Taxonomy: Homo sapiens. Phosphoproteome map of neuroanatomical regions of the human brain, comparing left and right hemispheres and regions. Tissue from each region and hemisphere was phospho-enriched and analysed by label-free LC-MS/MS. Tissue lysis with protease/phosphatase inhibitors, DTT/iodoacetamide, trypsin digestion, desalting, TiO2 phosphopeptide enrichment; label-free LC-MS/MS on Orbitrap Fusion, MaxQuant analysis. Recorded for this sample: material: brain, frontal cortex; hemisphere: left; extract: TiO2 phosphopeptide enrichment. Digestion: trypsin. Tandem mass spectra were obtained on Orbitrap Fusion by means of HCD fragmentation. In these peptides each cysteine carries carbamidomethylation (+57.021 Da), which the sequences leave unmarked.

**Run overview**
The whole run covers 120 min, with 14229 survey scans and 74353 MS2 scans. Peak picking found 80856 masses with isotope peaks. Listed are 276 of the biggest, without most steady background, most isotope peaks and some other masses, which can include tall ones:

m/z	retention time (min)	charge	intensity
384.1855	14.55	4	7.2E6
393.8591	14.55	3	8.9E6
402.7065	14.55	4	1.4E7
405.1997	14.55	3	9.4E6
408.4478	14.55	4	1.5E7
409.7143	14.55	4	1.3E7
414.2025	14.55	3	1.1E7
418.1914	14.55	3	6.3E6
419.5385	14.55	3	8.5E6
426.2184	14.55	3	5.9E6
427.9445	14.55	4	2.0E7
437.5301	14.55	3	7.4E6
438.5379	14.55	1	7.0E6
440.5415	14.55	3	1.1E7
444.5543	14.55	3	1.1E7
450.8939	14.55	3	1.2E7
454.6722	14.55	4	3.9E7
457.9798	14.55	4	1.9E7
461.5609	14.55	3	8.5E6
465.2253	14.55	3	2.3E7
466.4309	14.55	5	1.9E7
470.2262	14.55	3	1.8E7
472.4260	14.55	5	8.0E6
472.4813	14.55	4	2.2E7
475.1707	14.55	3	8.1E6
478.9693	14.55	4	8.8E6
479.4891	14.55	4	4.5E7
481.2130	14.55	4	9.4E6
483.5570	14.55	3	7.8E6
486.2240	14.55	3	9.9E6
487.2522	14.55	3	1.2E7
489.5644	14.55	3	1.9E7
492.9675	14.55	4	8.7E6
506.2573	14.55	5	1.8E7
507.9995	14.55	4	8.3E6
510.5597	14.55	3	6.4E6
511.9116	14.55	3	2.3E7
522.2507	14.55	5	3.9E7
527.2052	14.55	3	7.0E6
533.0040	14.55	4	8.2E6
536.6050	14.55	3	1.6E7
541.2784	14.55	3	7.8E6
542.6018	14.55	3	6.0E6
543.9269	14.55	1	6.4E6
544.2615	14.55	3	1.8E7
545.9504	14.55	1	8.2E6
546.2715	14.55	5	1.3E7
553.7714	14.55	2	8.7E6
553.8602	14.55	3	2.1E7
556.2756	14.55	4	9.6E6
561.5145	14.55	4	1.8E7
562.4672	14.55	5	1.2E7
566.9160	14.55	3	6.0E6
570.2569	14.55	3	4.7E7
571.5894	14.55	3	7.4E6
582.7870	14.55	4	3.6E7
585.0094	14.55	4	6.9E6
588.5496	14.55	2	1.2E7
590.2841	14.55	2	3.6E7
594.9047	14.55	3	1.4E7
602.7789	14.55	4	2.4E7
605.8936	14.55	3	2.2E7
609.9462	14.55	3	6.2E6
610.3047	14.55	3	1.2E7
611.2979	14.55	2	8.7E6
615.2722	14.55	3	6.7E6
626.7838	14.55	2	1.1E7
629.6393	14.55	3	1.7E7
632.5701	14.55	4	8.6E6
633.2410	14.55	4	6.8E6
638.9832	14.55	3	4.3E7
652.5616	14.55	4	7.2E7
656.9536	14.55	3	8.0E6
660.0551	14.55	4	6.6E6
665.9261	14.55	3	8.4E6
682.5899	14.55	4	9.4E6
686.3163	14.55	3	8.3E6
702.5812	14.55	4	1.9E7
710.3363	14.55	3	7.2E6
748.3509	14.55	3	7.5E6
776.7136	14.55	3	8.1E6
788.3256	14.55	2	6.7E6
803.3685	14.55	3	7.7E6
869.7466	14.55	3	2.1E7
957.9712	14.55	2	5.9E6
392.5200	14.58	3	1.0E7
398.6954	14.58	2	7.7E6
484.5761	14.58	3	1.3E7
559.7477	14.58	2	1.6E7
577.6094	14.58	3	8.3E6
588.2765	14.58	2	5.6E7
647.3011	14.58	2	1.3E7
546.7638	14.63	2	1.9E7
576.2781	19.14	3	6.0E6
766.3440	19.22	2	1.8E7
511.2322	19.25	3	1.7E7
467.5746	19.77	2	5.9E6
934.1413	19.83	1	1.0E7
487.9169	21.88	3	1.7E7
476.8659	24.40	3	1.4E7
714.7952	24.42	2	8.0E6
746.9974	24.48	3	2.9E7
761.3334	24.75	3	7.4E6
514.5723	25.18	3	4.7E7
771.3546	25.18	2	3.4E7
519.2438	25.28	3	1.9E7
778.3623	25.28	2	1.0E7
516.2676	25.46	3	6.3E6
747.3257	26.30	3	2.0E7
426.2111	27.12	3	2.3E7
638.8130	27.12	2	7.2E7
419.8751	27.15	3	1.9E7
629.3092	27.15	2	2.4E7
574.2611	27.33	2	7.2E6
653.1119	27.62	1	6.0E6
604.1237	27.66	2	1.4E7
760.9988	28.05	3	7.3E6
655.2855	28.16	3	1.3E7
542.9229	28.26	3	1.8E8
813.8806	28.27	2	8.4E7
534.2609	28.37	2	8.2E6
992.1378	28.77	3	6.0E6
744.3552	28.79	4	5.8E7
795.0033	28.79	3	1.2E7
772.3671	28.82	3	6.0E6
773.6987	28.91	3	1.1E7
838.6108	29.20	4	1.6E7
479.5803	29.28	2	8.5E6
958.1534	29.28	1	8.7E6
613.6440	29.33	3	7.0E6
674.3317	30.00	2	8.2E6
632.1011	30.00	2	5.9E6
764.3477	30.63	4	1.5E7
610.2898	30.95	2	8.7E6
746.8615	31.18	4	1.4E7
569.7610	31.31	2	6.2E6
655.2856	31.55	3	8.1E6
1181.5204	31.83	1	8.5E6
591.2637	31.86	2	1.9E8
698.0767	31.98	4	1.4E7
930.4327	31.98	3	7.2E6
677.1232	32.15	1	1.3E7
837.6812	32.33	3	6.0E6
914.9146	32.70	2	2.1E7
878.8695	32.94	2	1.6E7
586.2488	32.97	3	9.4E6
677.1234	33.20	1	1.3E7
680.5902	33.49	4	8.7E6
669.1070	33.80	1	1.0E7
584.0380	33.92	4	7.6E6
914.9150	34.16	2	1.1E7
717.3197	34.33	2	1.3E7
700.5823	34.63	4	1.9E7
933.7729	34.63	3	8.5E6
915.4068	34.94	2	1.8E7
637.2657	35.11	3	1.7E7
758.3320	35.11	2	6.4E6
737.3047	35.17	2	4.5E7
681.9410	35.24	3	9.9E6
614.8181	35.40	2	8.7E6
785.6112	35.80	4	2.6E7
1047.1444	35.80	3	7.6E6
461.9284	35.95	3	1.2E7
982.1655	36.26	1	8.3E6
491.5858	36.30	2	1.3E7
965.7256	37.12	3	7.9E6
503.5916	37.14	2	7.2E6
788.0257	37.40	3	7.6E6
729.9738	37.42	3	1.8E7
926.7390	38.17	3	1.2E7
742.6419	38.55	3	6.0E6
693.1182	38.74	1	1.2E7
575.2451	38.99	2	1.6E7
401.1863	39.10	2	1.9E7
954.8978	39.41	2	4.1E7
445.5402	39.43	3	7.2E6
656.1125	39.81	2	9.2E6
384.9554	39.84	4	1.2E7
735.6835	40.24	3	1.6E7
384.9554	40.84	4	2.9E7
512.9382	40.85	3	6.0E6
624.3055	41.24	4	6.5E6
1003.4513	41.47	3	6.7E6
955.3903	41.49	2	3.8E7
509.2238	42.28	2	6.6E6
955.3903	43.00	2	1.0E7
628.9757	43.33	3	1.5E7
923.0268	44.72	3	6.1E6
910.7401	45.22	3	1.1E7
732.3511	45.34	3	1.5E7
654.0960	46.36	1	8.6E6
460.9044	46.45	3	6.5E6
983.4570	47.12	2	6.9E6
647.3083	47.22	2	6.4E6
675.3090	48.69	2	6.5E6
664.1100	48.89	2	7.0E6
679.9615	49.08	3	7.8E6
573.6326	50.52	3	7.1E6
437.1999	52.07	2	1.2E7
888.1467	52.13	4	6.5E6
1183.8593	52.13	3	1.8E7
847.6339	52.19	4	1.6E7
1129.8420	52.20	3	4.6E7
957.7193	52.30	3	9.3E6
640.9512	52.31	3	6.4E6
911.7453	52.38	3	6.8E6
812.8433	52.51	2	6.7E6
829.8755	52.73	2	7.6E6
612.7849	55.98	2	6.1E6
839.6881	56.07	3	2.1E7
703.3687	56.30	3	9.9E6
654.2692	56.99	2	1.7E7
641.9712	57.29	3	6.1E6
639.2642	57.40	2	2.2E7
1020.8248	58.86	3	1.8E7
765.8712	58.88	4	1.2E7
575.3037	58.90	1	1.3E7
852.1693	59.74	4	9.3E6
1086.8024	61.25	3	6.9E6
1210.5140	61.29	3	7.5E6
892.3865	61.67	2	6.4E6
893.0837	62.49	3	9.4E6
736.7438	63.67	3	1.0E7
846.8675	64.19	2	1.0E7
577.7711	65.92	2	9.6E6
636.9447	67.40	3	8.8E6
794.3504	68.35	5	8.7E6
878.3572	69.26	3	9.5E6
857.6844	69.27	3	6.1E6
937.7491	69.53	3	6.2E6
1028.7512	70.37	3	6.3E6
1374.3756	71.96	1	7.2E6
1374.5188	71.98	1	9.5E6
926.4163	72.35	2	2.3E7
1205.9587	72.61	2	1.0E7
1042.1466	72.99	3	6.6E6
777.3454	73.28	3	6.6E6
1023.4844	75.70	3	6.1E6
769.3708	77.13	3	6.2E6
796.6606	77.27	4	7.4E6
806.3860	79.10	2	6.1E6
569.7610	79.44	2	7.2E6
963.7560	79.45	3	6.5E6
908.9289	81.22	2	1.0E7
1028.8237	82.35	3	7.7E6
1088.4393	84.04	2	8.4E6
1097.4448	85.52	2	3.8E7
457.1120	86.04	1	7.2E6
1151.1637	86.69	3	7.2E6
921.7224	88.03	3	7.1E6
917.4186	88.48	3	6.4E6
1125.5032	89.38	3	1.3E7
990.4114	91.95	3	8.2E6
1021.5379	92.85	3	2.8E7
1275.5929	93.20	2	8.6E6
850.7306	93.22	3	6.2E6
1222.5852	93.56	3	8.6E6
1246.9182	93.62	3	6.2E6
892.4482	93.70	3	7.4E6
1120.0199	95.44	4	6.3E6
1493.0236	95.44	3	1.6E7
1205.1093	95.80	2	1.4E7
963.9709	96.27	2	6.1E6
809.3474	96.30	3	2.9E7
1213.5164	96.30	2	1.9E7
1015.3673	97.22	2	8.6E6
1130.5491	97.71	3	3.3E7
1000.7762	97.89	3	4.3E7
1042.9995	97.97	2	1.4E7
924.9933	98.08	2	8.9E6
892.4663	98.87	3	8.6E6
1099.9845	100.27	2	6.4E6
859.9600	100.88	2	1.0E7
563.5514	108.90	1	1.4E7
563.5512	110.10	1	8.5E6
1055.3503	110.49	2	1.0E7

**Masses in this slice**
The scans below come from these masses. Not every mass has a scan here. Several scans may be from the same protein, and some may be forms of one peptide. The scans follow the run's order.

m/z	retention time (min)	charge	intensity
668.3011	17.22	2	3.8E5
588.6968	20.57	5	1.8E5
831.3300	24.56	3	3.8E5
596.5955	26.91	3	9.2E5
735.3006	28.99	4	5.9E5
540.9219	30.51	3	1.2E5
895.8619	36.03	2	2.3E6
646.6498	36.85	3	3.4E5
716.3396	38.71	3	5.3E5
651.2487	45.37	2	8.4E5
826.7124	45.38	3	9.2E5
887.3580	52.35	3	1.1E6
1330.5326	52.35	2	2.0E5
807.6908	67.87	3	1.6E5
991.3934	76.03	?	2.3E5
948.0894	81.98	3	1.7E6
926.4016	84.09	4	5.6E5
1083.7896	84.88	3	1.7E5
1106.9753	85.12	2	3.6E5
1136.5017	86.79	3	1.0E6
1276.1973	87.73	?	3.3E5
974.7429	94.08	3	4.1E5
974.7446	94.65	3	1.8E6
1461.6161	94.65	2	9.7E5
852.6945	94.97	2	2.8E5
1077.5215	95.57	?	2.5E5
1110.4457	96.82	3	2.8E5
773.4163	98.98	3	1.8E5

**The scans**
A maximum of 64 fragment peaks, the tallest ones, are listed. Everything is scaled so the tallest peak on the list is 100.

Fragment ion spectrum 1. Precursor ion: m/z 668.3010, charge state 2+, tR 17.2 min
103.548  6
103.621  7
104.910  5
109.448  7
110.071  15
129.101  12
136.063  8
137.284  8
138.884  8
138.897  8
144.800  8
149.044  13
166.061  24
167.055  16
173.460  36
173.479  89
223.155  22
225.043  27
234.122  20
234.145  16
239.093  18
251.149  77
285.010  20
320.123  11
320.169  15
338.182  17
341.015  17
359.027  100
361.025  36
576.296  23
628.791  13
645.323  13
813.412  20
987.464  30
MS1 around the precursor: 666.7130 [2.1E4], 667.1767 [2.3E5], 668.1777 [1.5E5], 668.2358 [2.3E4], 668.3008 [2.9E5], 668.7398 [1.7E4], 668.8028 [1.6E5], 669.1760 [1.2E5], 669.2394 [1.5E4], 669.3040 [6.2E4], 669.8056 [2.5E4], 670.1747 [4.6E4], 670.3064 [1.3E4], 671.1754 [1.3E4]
Suggested sequence: LHSSPAS[+79.9663]PSSASK
Probability correct: 90%
Peak annotations: H immonium (110.071), y(1)-18 (129.101), a(2) (223.155), y(2) (234.145), b(2) (251.149), b(3)-18 (320.169), b(3) (338.182), y(6) (576.296), y(7)-98 (645.323), y(9)-98 (813.412), y(11)-98 (987.464)

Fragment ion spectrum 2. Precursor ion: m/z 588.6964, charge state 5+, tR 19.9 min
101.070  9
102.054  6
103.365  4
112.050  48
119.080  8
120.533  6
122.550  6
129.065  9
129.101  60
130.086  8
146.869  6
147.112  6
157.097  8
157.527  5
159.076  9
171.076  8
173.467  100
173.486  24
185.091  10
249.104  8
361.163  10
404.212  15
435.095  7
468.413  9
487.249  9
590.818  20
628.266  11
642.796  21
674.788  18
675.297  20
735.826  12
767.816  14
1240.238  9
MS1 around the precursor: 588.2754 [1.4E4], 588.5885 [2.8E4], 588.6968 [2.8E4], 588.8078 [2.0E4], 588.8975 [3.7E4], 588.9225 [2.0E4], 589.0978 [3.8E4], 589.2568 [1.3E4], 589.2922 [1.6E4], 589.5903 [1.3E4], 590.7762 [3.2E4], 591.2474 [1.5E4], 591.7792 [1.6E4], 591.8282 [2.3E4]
Suggested sequence: VGKFY[+79.9663]ELYHMDALIGVSELGLVFMK
Probability correct: 50%
Lower-ranked matches: VGKFYELY[+79.9663]HMDALIGVSELGLVFMK (confidence 10%); other (confidence 40%)
Positional isomers that this scan does not fully resolve.
Peak annotations for the leading candidate: E immonium (102.054), a(2) (129.101), y(1)-17 (130.086), y(1) (147.112), b(2) (157.097), b(10)(2+) (674.788), b(5) (675.297), b(12)(2+) (767.816)

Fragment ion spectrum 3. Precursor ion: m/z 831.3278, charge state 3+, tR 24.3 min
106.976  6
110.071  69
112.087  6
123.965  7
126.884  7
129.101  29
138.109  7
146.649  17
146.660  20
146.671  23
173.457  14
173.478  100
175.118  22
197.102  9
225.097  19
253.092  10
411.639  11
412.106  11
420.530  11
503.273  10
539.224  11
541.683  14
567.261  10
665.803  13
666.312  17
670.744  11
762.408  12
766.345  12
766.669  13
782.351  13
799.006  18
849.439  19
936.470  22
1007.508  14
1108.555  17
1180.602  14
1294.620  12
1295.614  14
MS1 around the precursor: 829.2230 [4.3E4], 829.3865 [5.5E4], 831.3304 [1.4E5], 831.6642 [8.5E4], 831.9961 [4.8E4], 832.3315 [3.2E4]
Suggested sequence: HSDS[+79.9663]GSDS[+79.9663]KHDATASSSSAAATVR
Probability correct: 30%
Lower-ranked matches: HSDSGS[+79.9663]DS[+79.9663]KHDATASSSSAAATVR (confidence 25%); HSDS[+79.9663]GS[+79.9663]DSKHDATASSSSAAATVR (confidence 25%); other (confidence 20%)
Positional isomers that this scan does not fully resolve.
Peak annotations for the leading candidate: H immonium (110.071), R-17 immonium (112.087), y(1) (175.118), a(2) (197.102), b(2) (225.097), y(8) (762.408), y(9) (849.439), y(10) (936.470), y(11) (1007.508), y(12) (1108.555), y(14) (1294.620), y(14) M+1 (1295.614)

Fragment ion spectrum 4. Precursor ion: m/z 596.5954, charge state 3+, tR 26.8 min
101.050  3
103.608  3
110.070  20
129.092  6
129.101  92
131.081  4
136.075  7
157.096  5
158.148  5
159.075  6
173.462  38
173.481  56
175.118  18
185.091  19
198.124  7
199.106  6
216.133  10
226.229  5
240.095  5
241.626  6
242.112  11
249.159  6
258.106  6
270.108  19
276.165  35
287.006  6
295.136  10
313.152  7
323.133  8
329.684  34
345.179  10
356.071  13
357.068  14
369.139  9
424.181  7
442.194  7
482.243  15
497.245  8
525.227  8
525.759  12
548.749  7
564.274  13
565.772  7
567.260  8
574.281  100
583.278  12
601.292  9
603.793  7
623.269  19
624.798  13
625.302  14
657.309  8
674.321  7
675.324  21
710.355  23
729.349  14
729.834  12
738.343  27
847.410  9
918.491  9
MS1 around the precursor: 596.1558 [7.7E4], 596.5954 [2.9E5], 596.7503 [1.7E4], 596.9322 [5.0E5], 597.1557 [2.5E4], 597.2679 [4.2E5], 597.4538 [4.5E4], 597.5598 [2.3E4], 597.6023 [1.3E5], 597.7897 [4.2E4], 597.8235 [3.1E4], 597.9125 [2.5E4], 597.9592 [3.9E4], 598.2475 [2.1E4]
Suggested sequence: [-17.0265]-QASATTPGHES[+79.9663]PRETR
Probability correct: 99%
Peak annotations: H immonium (110.070), y(1) (175.118), a(3) (242.112), b(3) (270.108), y(2) (276.165), b(4)-18 (323.133), y(5)(2+) (329.684), b(5)-18 (424.181), b(5) (442.194), y(8)-98(2+) (497.245), b(6)-18 (525.227), y(9)-98(2+) (525.759), y(10)-98(2+) (574.281), y(10)(2+) (623.269), y(12)-98(2+) (675.324)

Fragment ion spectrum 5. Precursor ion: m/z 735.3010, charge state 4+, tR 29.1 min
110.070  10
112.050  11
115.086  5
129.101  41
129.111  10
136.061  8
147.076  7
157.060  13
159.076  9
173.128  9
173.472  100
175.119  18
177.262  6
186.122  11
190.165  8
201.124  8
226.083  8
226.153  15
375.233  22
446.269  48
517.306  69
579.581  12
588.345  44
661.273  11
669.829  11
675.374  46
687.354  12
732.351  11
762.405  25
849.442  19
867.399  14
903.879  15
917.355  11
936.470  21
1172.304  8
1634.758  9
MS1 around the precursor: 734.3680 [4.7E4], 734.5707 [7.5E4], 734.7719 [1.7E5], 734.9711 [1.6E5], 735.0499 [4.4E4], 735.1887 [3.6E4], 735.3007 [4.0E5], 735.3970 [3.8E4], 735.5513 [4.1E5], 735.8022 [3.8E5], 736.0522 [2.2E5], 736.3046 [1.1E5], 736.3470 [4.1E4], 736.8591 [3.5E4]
Suggested sequence: LPRHS[+79.9663]DSGS[+79.9663]DS[+79.9663]KHDATASSSSAAATVR
Probability correct: 10%
Lower-ranked matches: LPRHS[+79.9663]DS[+79.9663]GSDS[+79.9663]KHDATASSSSAAATVR (confidence 10%); LPRHSDS[+79.9663]GS[+79.9663]DS[+79.9663]KHDATASSSSAAATVR (confidence 10%); LPRHS[+79.9663]DS[+79.9663]GS[+79.9663]DSKHDATASSSSAAATVR (confidence 10%); other (confidence 60%)
Positional isomers that this scan does not fully resolve.
Peak annotations for the leading candidate: H immonium (110.070), R immonium (129.111), int AS (159.076), int TV-28 (173.128), y(1) (175.119), int TV (201.124), y(3) (375.233), y(4) (446.269), y(5) (517.306), y(6) (588.345), y(7) (675.374), y(8) (762.405), y(9) (849.442), b(16)-98(2+) (917.355), y(10) (936.470)

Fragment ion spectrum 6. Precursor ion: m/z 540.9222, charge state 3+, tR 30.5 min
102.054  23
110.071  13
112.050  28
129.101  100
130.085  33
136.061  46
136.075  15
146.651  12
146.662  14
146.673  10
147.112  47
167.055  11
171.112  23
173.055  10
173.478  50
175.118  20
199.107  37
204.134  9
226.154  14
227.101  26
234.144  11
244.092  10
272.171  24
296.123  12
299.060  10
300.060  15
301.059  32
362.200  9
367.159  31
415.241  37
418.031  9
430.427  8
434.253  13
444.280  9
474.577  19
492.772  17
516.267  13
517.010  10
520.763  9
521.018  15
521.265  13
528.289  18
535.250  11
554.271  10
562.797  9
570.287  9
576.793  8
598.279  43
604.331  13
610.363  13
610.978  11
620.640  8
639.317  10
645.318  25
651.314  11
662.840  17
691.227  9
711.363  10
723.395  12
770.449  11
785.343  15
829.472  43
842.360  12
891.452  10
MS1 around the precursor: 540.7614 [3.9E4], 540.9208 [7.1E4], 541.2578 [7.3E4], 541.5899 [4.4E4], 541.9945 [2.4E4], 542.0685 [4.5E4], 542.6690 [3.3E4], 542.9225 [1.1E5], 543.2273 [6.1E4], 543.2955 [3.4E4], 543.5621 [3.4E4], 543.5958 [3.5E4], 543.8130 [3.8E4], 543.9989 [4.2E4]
Suggested sequence: TPEAS[+79.9663]PEPKDQTLK
Probability correct: 99%
Peak annotations: E immonium (102.054), y(1)-18 (129.101), y(1)-17 (130.085), y(1) (147.112), a(2) (171.112), b(2) (199.107), y(7)(2+) (415.241), y(9)(2+) (528.289), parent-17(3+) (535.250), y(10)-98(2+) (562.797), int PKDQT (570.287), y(5) (604.331), y(12)-98(2+) (662.840), int PEAS[+79.9663]PE (691.227), y(13)-98(2+) (711.363), y(7) (829.472)

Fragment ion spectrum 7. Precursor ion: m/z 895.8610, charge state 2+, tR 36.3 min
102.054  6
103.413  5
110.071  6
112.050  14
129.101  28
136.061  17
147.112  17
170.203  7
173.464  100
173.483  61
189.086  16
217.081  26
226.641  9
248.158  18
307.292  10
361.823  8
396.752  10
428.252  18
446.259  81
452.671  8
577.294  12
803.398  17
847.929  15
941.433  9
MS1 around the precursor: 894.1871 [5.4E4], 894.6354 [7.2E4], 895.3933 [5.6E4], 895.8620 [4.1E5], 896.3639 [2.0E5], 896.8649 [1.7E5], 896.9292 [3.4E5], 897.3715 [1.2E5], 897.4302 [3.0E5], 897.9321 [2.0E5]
Suggested sequence: SENSSTQSS[+79.9663]PEMPTTK
Probability correct: 55%
Lower-ranked matches: SENSSTQS[+79.9663]SPEMPTTK (confidence 20%); SENSST[+79.9663]QSSPEMPTTK (confidence 5%); SENSS[+79.9663]TQSSPEMPTTK (confidence 5%); other (confidence 15%)
Positional isomers that this scan does not fully resolve.
Peak annotations for the leading candidate: E immonium (102.054), y(1)-18 (129.101), y(1) (147.112), a(2) (189.086), b(2) (217.081), y(2) (248.158), y(4)-18 (428.252), y(4) (446.259), y(5) (577.294), y(7) (803.398)

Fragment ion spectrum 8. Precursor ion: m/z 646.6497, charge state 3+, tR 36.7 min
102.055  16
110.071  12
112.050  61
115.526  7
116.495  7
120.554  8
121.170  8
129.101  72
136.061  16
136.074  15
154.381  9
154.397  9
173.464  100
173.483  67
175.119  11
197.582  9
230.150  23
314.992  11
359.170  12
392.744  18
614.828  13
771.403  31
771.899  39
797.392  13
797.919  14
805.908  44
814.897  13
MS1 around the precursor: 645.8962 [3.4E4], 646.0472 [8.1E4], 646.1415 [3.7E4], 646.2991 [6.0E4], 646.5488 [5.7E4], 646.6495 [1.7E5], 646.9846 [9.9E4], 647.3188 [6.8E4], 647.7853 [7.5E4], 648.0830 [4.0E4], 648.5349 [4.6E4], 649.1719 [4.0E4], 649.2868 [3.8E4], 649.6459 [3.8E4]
Suggested sequence: TKS[+79.9663]PTDDEVTPSAVVRR
Probability correct: 90%
Peak annotations: E immonium (102.055), y(1) (175.119), b(2) (230.150), y(7)(2+) (392.744), y(11)(2+) (614.828), y(14)(2+) (771.403), y(14)(2+) M+1 (771.899), y(15)-98(2+) (805.908)

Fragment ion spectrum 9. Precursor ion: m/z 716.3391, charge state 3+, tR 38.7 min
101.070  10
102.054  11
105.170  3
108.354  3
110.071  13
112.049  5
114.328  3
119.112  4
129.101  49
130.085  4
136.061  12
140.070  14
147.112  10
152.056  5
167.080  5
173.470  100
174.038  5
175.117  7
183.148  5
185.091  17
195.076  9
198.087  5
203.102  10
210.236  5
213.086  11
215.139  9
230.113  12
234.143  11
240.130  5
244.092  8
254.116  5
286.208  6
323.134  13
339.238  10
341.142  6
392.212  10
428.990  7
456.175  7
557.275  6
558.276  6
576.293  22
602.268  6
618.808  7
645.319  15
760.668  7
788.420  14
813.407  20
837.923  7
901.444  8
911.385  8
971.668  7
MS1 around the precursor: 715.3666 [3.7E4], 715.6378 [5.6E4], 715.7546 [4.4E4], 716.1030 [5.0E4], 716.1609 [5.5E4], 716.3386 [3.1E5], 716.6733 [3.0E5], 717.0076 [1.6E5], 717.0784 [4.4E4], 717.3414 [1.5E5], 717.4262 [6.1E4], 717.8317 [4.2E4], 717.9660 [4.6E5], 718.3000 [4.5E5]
Suggested sequence: ETQDPLKLHSSPAS[+79.9663]PSSASK
Probability correct: 90%
Peak annotations: Q immonium (101.070), a(1) (102.054), H immonium (110.071), y(1)-18 (129.101), y(1)-17 (130.085), y(1) (147.112), a(2) (203.102), b(2)-18 (213.086), y(2) (234.143), y(5)(2+) (240.130), int PLK (339.238), b(3)-18 (341.142), y(4) (392.212), b(4)-18 (456.175), y(6)-18 (558.276), y(6) (576.293), b(11)(2+) (618.808), y(7)-98 (645.319), y(16)-98(2+) (788.420), y(9)-98 (813.407), y(9) (911.385)

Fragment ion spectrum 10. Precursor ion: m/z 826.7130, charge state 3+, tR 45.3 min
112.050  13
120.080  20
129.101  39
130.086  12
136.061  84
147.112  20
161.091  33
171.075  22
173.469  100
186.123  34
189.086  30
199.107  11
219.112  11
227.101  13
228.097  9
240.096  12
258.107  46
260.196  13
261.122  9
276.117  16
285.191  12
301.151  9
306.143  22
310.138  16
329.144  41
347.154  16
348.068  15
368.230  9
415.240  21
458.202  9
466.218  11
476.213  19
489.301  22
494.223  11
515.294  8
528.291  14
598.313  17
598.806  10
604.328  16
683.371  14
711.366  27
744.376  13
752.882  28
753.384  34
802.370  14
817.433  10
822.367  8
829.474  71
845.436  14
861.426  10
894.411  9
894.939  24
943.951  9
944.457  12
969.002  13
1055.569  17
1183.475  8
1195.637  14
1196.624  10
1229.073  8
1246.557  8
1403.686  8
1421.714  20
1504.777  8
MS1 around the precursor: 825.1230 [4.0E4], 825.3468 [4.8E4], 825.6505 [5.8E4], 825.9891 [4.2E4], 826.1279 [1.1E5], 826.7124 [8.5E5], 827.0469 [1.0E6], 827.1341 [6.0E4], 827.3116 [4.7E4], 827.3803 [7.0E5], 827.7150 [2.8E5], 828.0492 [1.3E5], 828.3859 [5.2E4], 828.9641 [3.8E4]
Against scan 6, this peptide measures about 857.37 Da heavier. The peaks in common include scan 6's y(1), y(5), y(7), y(7)(2+) and y(9)(2+).
Suggested sequence: TSSAFVGKT[+79.9663]PEAS[+79.9663]PEPKDQTLK
Probability correct: 99%
Peak annotations: F immonium (120.080), y(1)-18 (129.101), y(1)-17 (130.086), y(1) (147.112), a(2) (161.091), b(2)-18 (171.075), int GK (186.123), b(2) (189.086), int PE-28 (199.107), int AF (219.112), int PE (227.101), b(3)-18 (258.107), y(2) (260.196), b(3) (276.117), int VGK (285.191), int SAF (306.143), b(4)-18 (329.144), b(4) (347.154), y(7)(2+) (415.240), b(5)-18 (476.213), y(4) (489.301), b(5) (494.223), y(9)(2+) (528.291), y(11)-98(2+) (598.313), y(5) (604.328), int PKDQTL (683.371), y(13)-98(2+) (711.366), y(7) (829.474), y(9) (1055.569), y(11)-98 (1195.637), y(13)-98 (1421.714)

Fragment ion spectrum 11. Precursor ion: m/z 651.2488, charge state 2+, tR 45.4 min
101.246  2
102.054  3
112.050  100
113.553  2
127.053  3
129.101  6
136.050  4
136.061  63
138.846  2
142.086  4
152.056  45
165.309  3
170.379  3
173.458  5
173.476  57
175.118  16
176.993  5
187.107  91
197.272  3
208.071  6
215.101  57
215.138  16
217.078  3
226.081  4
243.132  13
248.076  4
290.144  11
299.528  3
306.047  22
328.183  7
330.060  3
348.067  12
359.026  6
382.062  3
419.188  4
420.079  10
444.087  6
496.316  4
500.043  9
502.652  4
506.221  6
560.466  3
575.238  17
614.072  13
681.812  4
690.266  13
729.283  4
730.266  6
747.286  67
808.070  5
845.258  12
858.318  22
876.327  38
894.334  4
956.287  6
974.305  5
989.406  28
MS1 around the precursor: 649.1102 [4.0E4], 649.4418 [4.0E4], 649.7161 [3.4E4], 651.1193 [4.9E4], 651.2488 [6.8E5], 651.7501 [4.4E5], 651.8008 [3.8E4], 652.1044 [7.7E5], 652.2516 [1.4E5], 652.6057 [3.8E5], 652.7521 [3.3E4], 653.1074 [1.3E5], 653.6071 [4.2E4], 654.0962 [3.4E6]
Suggested sequence: DVLEGDS[+79.9663]SEDR
Probability correct: 95%
Peak annotations: E immonium (102.054), y(1) (175.118), a(2) (187.107), b(2) (215.101), int LE-28 (215.138), int LE (243.132), y(2) (290.144), b(3) (328.183), y(3) (419.188), y(4) (506.221), y(5)-98 (575.238), y(6)-98 (690.266), y(7)-98 (747.286), y(7) (845.258), y(8)-98 (876.327), y(8)-18 (956.287), y(8) (974.305), y(9)-98 (989.406)

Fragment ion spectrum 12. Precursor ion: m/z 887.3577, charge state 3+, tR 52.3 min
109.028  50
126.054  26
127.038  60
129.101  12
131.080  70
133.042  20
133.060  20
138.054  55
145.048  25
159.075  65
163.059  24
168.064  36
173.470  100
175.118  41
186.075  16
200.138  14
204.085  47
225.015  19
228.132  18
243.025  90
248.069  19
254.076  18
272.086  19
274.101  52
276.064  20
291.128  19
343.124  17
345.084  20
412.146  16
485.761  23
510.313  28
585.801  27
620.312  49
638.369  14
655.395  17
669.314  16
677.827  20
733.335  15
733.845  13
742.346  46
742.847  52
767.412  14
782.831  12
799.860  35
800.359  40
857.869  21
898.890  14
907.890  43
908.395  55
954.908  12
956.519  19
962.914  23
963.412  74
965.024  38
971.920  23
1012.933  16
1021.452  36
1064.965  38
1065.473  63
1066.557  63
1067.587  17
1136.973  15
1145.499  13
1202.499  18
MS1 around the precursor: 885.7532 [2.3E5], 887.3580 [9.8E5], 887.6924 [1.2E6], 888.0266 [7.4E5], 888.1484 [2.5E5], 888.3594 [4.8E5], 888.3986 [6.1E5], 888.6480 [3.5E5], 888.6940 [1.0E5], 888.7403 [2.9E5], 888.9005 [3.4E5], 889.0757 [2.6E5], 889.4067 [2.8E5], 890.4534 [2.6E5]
Suggested sequence: SADCSVQTDDEDS[+79.9663]AEWEQPVRR
Probability correct: 99%
Peak annotations: a(2) (131.080), C(cam) immonium (133.042), b(2) (159.075), y(1) (175.118), b(3) (274.101), y(7)(2+) (485.761), y(4)-17 (510.313), y(9)(2+) (585.801), y(10)-98(2+) (620.312), y(5)-17 (638.369), y(5) (655.395), y(11)-98(2+) (677.827), y(12)-98(2+) (742.346), y(12)-98(2+) M+1 (742.847), y(6)-17 (767.412), y(13)-98(2+) (799.860), y(13)-98(2+) M+1 (800.359), y(15)-98(2+) (907.890), y(15)-98(2+) M+1 (908.395), y(16)-98(2+) (971.920), y(17)-98(2+) (1021.452), y(18)-98(2+) (1064.965), y(18)-98(2+) M+1 (1065.473), y(20)-98(2+) (1202.499)

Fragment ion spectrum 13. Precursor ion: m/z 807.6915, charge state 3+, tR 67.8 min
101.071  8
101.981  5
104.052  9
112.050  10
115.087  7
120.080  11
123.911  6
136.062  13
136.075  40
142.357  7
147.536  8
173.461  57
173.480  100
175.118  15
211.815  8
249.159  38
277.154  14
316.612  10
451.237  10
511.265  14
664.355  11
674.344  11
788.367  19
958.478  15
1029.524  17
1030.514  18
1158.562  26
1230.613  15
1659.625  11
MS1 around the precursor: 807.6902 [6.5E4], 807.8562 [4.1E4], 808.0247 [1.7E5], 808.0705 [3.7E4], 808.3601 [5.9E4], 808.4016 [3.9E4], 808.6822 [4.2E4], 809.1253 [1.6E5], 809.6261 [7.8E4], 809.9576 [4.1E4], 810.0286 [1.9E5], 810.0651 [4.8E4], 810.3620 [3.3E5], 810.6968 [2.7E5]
Suggested sequence: LYSS[+79.9663]MSDTNLAEAGLNYHAQR
Probability correct: 30%
Lower-ranked matches: LYSSMS[+79.9663]DTNLAEAGLNYHAQR (confidence 25%); LYS[+79.9663]SMSDTNLAEAGLNYHAQR (confidence 25%); LYSSMSDT[+79.9663]NLAEAGLNYHAQR (confidence 10%)
Positional isomers that this scan does not fully resolve.
Peak annotations for the leading candidate: Q immonium (101.071), M immonium (104.052), Y immonium (136.075), y(1) (175.118), a(2) (249.159), b(2) (277.154), y(7)(2+) (451.237), y(4) (511.265), y(5) (674.344), y(6) (788.367), y(8) (958.478), y(9) (1029.524), y(10) (1158.562)

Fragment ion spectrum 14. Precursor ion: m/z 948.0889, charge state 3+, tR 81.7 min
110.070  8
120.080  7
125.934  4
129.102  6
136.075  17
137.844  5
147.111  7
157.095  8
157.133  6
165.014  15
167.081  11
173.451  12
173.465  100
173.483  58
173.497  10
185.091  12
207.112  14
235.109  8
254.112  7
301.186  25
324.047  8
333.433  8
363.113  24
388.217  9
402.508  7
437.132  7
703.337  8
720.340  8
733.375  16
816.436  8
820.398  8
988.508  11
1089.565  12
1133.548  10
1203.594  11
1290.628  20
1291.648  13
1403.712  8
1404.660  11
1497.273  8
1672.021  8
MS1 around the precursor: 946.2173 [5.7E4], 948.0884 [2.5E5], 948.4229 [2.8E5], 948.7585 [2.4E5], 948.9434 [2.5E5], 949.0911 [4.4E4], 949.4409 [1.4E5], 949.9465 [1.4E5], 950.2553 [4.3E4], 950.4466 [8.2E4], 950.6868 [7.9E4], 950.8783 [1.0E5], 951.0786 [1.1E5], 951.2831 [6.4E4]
Suggested sequence: AYSYFASSSPPLS[+79.9663]PSSPSESPTFSPGK
Probability correct: 25%
Lower-ranked matches: AYSY[+79.9663]FASSSPPLSPSSPSESPTFSPGK (confidence 20%); AYSYFASSS[+79.9663]PPLSPSSPSESPTFSPGK (confidence 20%); AYS[+79.9663]YFASSSPPLSPSSPSESPTFSPGK (confidence 10%); other (confidence 25%)
Positional isomers that this scan does not fully resolve.
Peak annotations for the leading candidate: F immonium (120.080), y(1)-18 (129.102), Y immonium (136.075), y(1) (147.111), a(2) (207.112), b(2) (235.109), y(3) (301.186), y(4) (388.217), y(7) (733.375), y(11) (1133.548), y(14) (1404.660)

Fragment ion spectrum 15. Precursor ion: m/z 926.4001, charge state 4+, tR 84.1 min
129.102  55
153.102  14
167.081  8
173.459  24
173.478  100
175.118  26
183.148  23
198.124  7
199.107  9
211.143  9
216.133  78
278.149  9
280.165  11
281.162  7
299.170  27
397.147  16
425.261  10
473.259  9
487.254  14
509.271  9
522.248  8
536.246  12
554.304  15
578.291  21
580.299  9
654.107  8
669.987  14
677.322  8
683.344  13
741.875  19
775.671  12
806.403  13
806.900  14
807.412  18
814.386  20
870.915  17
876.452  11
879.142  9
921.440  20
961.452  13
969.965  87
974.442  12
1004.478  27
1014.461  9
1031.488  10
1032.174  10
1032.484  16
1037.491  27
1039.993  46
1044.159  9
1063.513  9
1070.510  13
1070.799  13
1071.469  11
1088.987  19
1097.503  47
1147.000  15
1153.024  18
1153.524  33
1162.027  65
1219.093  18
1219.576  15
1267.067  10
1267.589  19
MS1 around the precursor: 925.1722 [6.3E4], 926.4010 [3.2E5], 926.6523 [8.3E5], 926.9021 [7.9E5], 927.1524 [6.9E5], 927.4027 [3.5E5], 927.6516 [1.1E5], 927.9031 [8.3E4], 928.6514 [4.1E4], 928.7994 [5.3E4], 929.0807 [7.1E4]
Suggested sequence: SKT[+79.9663]PPSNLS[+79.9663]PIEDAS[+79.9663]PTEELRQAAEMEELHR
Probability correct: 80%
Lower-ranked matches: SKT[+79.9663]PPS[+79.9663]NLSPIEDAS[+79.9663]PTEELRQAAEMEELHR (confidence 10%)
Positional isomers that this scan does not fully resolve.
Peak annotations for the leading candidate: y(1) (175.118), int PI-28 (183.148), b(2)-18 (198.124), b(2)-17 (199.107), int PI (211.143), b(2) (216.133), b(3)-98 (299.170), b(3) (397.147), y(3) (425.261), int PPSNL (509.271), b(10)-98(2+) (536.246), y(4) (554.304), b(6)-98 (580.299), y(5) (683.344), y(12)(2+) (741.875), y(13)(2+) (806.403), y(13)(2+) M+1 (806.900), y(6) (814.386), y(14)(2+) (870.915), y(15)(2+) (921.440), y(16)-17(2+) (961.452), y(16)(2+) (969.965), b(9)-98 (974.442), y(17)-98(2+) (1004.478), y(8) (1014.461), y(18)-98(2+) (1039.993), b(10)-98 (1071.469), y(18)(2+) (1088.987), y(19)-98(2+) (1097.503), y(20)-98(2+) (1162.027)

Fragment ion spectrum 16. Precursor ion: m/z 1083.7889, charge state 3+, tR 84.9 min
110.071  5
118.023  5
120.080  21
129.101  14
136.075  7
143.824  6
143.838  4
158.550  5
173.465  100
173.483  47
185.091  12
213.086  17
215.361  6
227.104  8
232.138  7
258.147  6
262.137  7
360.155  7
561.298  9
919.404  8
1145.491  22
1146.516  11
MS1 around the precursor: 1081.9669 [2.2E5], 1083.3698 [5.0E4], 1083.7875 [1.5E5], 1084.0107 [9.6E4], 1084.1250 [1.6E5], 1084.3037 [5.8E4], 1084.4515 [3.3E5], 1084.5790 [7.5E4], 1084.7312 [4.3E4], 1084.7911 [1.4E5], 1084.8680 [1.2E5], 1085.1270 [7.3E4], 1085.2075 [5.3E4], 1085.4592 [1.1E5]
Suggested sequence: DPFPDVVHLEEQDSGGSNT[+79.9663]PEQDDLSEGR
Probability correct: 35%
Lower-ranked matches: DPFPDVVHLEEQDS[+79.9663]GGSNTPEQDDLSEGR (confidence 10%); DPFPDVVHLEEQDSGGS[+79.9663]NTPEQDDLSEGR (confidence 10%); other (confidence 45%)
Positional isomers that this scan does not fully resolve.
Peak annotations for the leading candidate: H immonium (110.071), F immonium (120.080), a(2) (185.091), b(2) (213.086), y(2) (232.138), b(3) (360.155), y(5) (561.298), y(8) (919.404), y(10) (1145.491)

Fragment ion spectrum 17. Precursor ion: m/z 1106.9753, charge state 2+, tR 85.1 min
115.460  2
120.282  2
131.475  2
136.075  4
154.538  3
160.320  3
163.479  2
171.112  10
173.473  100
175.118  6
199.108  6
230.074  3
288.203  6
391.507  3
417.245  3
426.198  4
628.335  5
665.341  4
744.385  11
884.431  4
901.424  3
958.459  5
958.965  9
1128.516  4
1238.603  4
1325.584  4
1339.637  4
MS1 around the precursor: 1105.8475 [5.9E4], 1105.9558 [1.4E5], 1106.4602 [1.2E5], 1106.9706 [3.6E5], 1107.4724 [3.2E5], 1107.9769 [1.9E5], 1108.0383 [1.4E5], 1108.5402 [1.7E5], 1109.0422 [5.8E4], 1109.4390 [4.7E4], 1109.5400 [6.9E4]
Suggested sequence: TPPSNLS[+79.9663]PIEDAS[+79.9663]PTEELR
Probability correct: 60%
Lower-ranked matches: TPPS[+79.9663]NLSPIEDAS[+79.9663]PTEELR (confidence 20%); T[+79.9663]PPSNLSPIEDAS[+79.9663]PTEELR (confidence 5%); other (confidence 15%)
Positional isomers that this scan does not fully resolve.
Peak annotations for the leading candidate: a(2) (171.112), y(1) (175.118), b(2) (199.108), y(2) (288.203), y(3) (417.245), y(6) (744.385), y(8)-98 (884.431), y(10)-98 (1128.516)

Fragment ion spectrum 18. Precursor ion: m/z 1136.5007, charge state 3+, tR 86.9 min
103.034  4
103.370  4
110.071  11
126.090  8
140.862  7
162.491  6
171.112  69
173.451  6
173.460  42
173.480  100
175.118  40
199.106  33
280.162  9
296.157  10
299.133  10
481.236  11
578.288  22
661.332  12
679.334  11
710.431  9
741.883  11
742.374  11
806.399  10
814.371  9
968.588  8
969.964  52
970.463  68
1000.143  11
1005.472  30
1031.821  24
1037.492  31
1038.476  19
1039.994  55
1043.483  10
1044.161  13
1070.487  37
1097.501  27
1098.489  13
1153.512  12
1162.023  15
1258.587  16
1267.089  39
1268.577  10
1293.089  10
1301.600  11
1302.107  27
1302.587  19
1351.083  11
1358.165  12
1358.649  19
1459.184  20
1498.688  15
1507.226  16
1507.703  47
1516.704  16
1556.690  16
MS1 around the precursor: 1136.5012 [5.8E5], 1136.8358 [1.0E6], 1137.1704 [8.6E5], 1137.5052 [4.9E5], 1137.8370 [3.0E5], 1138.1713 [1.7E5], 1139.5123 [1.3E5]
Suggested sequence: TPPSNLS[+79.9663]PIEDAS[+79.9663]PTEELRQAAEMEELHR
Probability correct: 70%
Lower-ranked matches: TPPS[+79.9663]NLSPIEDAS[+79.9663]PTEELRQAAEMEELHR (confidence 15%)
Positional isomers that this scan does not fully resolve.
Peak annotations for the leading candidate: H immonium (110.071), a(2) (171.112), y(1) (175.118), b(2) (199.106), b(3) (296.157), int PSN (299.133), b(7)-98 (679.334), y(12)(2+) (741.883), y(13)(2+) (806.399), y(16)(2+) (969.964), y(16)(2+) M+1 (970.463), y(18)-98(2+) (1039.994), y(19)-98(2+) (1097.501), b(10)-18 (1098.489), y(20)-98(2+) (1162.023), y(22)-98(2+) (1267.089), b(12) (1302.587), y(26)-98(2+) (1507.703), y(26)(2+) (1556.690)

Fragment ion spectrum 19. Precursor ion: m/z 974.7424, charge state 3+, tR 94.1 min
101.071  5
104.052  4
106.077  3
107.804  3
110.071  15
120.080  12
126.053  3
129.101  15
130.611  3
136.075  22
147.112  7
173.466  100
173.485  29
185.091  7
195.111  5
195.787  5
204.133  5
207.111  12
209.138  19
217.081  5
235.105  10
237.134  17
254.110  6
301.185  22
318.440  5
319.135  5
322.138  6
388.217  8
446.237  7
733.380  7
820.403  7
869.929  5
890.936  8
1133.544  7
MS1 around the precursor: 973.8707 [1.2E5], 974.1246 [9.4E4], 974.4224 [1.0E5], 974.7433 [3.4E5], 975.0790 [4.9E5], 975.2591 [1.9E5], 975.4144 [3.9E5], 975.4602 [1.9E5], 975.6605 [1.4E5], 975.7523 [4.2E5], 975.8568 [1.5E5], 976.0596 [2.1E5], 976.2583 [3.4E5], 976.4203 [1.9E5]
Suggested sequence: AYSYFASSS[+79.9663]PPLSPSS[+79.9663]PSESPTFSPGK
Probability correct: 25%
Lower-ranked matches: AYSYFASSS[+79.9663]PPLS[+79.9663]PSSPSESPTFSPGK (confidence 15%); AYSYFAS[+79.9663]SSPPLSPSS[+79.9663]PSESPTFSPGK (confidence 10%); AYSYFASS[+79.9663]SPPLSPSS[+79.9663]PSESPTFSPGK (confidence 5%); other (confidence 45%)
Positional isomers that this scan does not fully resolve.
Peak annotations for the leading candidate: F immonium (120.080), y(1)-18 (129.101), Y immonium (136.075), y(1) (147.112), y(2) (204.133), a(2) (207.111), b(2) (235.105), y(3) (301.185), b(3) (322.138), y(4) (388.217), y(7) (733.380), y(18)-98(2+) (890.936), y(11) (1133.544)

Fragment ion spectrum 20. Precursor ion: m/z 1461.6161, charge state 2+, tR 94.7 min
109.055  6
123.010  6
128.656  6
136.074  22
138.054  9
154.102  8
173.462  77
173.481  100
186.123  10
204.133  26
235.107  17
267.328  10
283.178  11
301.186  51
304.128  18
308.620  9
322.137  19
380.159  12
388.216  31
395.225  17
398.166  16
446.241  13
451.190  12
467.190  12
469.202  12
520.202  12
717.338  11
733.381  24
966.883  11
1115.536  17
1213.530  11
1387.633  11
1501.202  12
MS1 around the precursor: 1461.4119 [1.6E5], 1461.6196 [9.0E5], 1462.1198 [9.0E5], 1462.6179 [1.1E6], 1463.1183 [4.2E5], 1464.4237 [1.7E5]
Suggested sequence: AYSYFASSSPPLS[+79.9663]PSSPSES[+79.9663]PTFSPGK
Probability correct: 25%
Lower-ranked matches: AYSYFASSSPPLSPSS[+79.9663]PSES[+79.9663]PTFSPGK (confidence 20%); AYSYFASSS[+79.9663]PPLSPSSPSES[+79.9663]PTFSPGK (confidence 15%); AYSYFASSSPPLSPS[+79.9663]SPSES[+79.9663]PTFSPGK (confidence 5%); other (confidence 35%)
Positional isomers that this scan does not fully resolve.
Peak annotations for the leading candidate: Y immonium (136.074), y(2)-18 (186.123), y(2) (204.133), b(2) (235.107), y(3) (301.186), b(3)-18 (304.128), b(3) (322.137), int SYF-18 (380.159), y(4) (388.216), int SPPL (395.225), int SYF (398.166), b(4)-18 (467.190), int SYFA (469.202), y(7) (733.381), y(11)-98 (1115.536)

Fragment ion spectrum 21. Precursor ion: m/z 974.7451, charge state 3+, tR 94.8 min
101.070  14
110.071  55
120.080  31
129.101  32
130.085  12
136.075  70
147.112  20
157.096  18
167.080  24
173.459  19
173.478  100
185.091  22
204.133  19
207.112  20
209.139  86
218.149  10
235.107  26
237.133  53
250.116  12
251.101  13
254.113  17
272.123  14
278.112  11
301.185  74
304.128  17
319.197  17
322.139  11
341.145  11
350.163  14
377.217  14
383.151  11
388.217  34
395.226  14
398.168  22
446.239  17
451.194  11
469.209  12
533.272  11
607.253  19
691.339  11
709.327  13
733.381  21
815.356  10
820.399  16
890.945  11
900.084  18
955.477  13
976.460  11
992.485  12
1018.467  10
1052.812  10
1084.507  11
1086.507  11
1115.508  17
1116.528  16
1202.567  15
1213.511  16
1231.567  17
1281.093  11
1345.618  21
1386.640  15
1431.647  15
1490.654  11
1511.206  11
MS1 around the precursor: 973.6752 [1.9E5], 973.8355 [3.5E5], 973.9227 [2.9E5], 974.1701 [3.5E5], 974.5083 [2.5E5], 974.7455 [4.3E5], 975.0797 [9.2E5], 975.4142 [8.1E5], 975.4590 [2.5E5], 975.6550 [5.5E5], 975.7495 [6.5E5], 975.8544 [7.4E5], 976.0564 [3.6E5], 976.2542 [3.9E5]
Suggested sequence: AYSYFASSS[+79.9663]PPLSPSSPSES[+79.9663]PTFSPGK
Probability correct: 35%
Lower-ranked matches: AYSYFAS[+79.9663]SSPPLSPSSPSES[+79.9663]PTFSPGK (confidence 15%); AYSYFASSSPPLS[+79.9663]PSSPSES[+79.9663]PTFSPGK (confidence 10%); AYSYFASS[+79.9663]SPPLSPSSPSES[+79.9663]PTFSPGK (confidence 10%); other (confidence 30%)
Positional isomers that this scan does not fully resolve.
Peak annotations for the leading candidate: F immonium (120.080), y(1)-18 (129.101), y(1)-17 (130.085), Y immonium (136.075), y(1) (147.112), y(2) (204.133), a(2) (207.112), b(2) (235.107), int SPS-18 (254.113), int SPS (272.123), y(3) (301.185), b(3)-18 (304.128), b(3) (322.139), y(4) (388.217), int PPLS (395.226), int SYF (398.168), int SYFA (469.209), y(11)(2+) (607.253), y(7) (733.381), y(18)-98(2+) (890.945), y(10)-98 (1018.467), y(12)-98 (1202.567), y(11) (1213.511), y(14)-98 (1386.640)

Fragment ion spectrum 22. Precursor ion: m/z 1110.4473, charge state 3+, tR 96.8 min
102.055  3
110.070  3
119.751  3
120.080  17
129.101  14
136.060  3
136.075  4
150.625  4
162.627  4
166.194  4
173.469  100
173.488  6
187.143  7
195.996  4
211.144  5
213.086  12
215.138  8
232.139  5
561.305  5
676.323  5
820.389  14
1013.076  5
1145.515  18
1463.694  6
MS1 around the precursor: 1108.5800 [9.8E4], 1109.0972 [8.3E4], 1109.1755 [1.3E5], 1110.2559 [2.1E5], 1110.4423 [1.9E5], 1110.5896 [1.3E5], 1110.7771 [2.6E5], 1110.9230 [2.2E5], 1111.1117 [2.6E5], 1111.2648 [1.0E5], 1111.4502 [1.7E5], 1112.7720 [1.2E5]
Suggested sequence: DPFPDVVHLEEQDS[+79.9663]GGSNT[+79.9663]PEQDDLSEGR
Probability correct: 25%
Lower-ranked matches: DPFPDVVHLEEQDSGGS[+79.9663]NT[+79.9663]PEQDDLSEGR (confidence 25%); DPFPDVVHLEEQDS[+79.9663]GGS[+79.9663]NTPEQDDLSEGR (confidence 10%); other (confidence 40%)
Positional isomers that this scan does not fully resolve.
Peak annotations for the leading candidate: E immonium (102.055), H immonium (110.070), F immonium (120.080), b(2) (213.086), y(2) (232.139), y(5) (561.305), y(6) (676.323), y(10) (1145.515)

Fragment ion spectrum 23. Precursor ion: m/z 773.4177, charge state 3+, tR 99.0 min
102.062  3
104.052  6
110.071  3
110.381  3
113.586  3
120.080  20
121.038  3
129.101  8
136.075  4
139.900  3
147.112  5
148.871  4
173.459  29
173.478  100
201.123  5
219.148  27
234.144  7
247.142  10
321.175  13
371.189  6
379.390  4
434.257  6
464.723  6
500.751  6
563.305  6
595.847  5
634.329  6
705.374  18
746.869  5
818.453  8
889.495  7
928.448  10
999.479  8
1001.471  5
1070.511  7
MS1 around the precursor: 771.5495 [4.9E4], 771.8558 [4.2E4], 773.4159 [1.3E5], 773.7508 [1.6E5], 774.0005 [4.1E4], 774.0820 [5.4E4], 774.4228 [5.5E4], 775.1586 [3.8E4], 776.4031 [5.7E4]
Suggested sequence: VFPDKEVMLDAALALAAEISSK
Probability correct: 90%
Peak annotations: M immonium (104.052), F immonium (120.080), y(1)-18 (129.101), y(1) (147.112), int IS (201.123), a(2) (219.148), y(2) (234.144), b(2) (247.142), y(3) (321.175), int LDAA (371.189), y(4) (434.257), y(5) (563.305), y(6) (634.329), y(7) (705.374), y(8) (818.453), y(9) (889.495), b(8)-18 (928.448)

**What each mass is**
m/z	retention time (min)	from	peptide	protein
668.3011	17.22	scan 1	LHSSPAS[+79.9663]PSSASK	BSN
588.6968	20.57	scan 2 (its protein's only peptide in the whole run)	VGKFY[+79.9663]ELYHMDALIGVSELGLVFMK (only a guess)	MSH6, if the peptide is right (rests on one peptide)
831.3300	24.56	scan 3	HSDS[+79.9663]GSDS[+79.9663]KHDATASSSSAAATVR (only a guess)	BSN, if the peptide is right
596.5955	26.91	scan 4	[-17.0265]-QASATTPGHES[+79.9663]PRETR	BSN
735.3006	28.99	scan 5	LPRHS[+79.9663]DSGS[+79.9663]DS[+79.9663]KHDATASSSSAAATVR (only a guess)	BSN, if the peptide is right
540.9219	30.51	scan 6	TPEAS[+79.9663]PEPKDQTLK	PSMD1
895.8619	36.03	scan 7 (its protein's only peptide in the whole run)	SENSSTQSS[+79.9663]PEMPTTK (site uncertain)	RAP1GAP (rests on one peptide)
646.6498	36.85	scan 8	TKS[+79.9663]PTDDEVTPSAVVRR	PLEKHA6
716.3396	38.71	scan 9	ETQDPLKLHSSPAS[+79.9663]PSSASK	BSN
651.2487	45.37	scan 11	DVLEGDS[+79.9663]SEDR	BCAN
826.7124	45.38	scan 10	TSSAFVGKT[+79.9663]PEAS[+79.9663]PEPKDQTLK	PSMD1
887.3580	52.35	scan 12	SADCSVQTDDEDS[+79.9663]AEWEQPVRR	BSN
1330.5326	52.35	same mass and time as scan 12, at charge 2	SADCSVQTDDEDS[+79.9663]AEWEQPVRR	BSN
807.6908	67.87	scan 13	LYSS[+79.9663]MSDTNLAEAGLNYHAQR (site uncertain)	BSN
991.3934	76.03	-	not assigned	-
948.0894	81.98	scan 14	AYSYFASSSPPLS[+79.9663]PSSPSESPTFSPGK (only a guess)	BSN, if the peptide is right
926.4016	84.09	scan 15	SKT[+79.9663]PPSNLS[+79.9663]PIEDAS[+79.9663]PTEELRQAAEMEELHR (site uncertain)	BSN
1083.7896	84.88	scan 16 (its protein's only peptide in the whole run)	DPFPDVVHLEEQDSGGSNT[+79.9663]PEQDDLSEGR (only a guess)	MAST1, if the peptide is right (rests on one peptide)
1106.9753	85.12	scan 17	TPPSNLS[+79.9663]PIEDAS[+79.9663]PTEELR (site uncertain)	BSN (or a close relative)
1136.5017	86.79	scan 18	TPPSNLS[+79.9663]PIEDAS[+79.9663]PTEELRQAAEMEELHR (site uncertain)	BSN (or a close relative)
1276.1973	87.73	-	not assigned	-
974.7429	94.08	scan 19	AYSYFASSS[+79.9663]PPLSPSS[+79.9663]PSESPTFSPGK (only a guess)	BSN, if the peptide is right
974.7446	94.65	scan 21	AYSYFASSS[+79.9663]PPLSPSSPSES[+79.9663]PTFSPGK (only a guess)	BSN, if the peptide is right
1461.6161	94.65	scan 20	AYSYFASSSPPLS[+79.9663]PSSPSES[+79.9663]PTFSPGK (only a guess)	BSN, if the peptide is right
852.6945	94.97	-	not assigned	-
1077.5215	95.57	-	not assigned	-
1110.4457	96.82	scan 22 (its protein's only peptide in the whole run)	DPFPDVVHLEEQDS[+79.9663]GGSNT[+79.9663]PEQDDLSEGR (only a guess)	MAST1, if the peptide is right (rests on one peptide)
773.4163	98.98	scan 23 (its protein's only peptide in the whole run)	VFPDKEVMLDAALALAAEISSK	ECH1 (rests on one peptide)

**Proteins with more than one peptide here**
- Scans 1, 4, 9, 12, 13, 15, 17 and 18: 8 peptides of Protein bassoon (BSN, Q9UPA5). These scans cover residues 98-113, 1090-1120, 1349-1368, 1980-2000 and 2607-2628 of its 3926 residues. 2 of the peptides could also come from a close relative. Scans 3, 5, 14, 19, 20 and 21 may belong here too.
- Scans 6 and 10: 2 peptides of 26S proteasome non-ATPase regulatory subunit 1 (PSMD1, Q99460). These scans cover residues 303-324 of its 953 residues.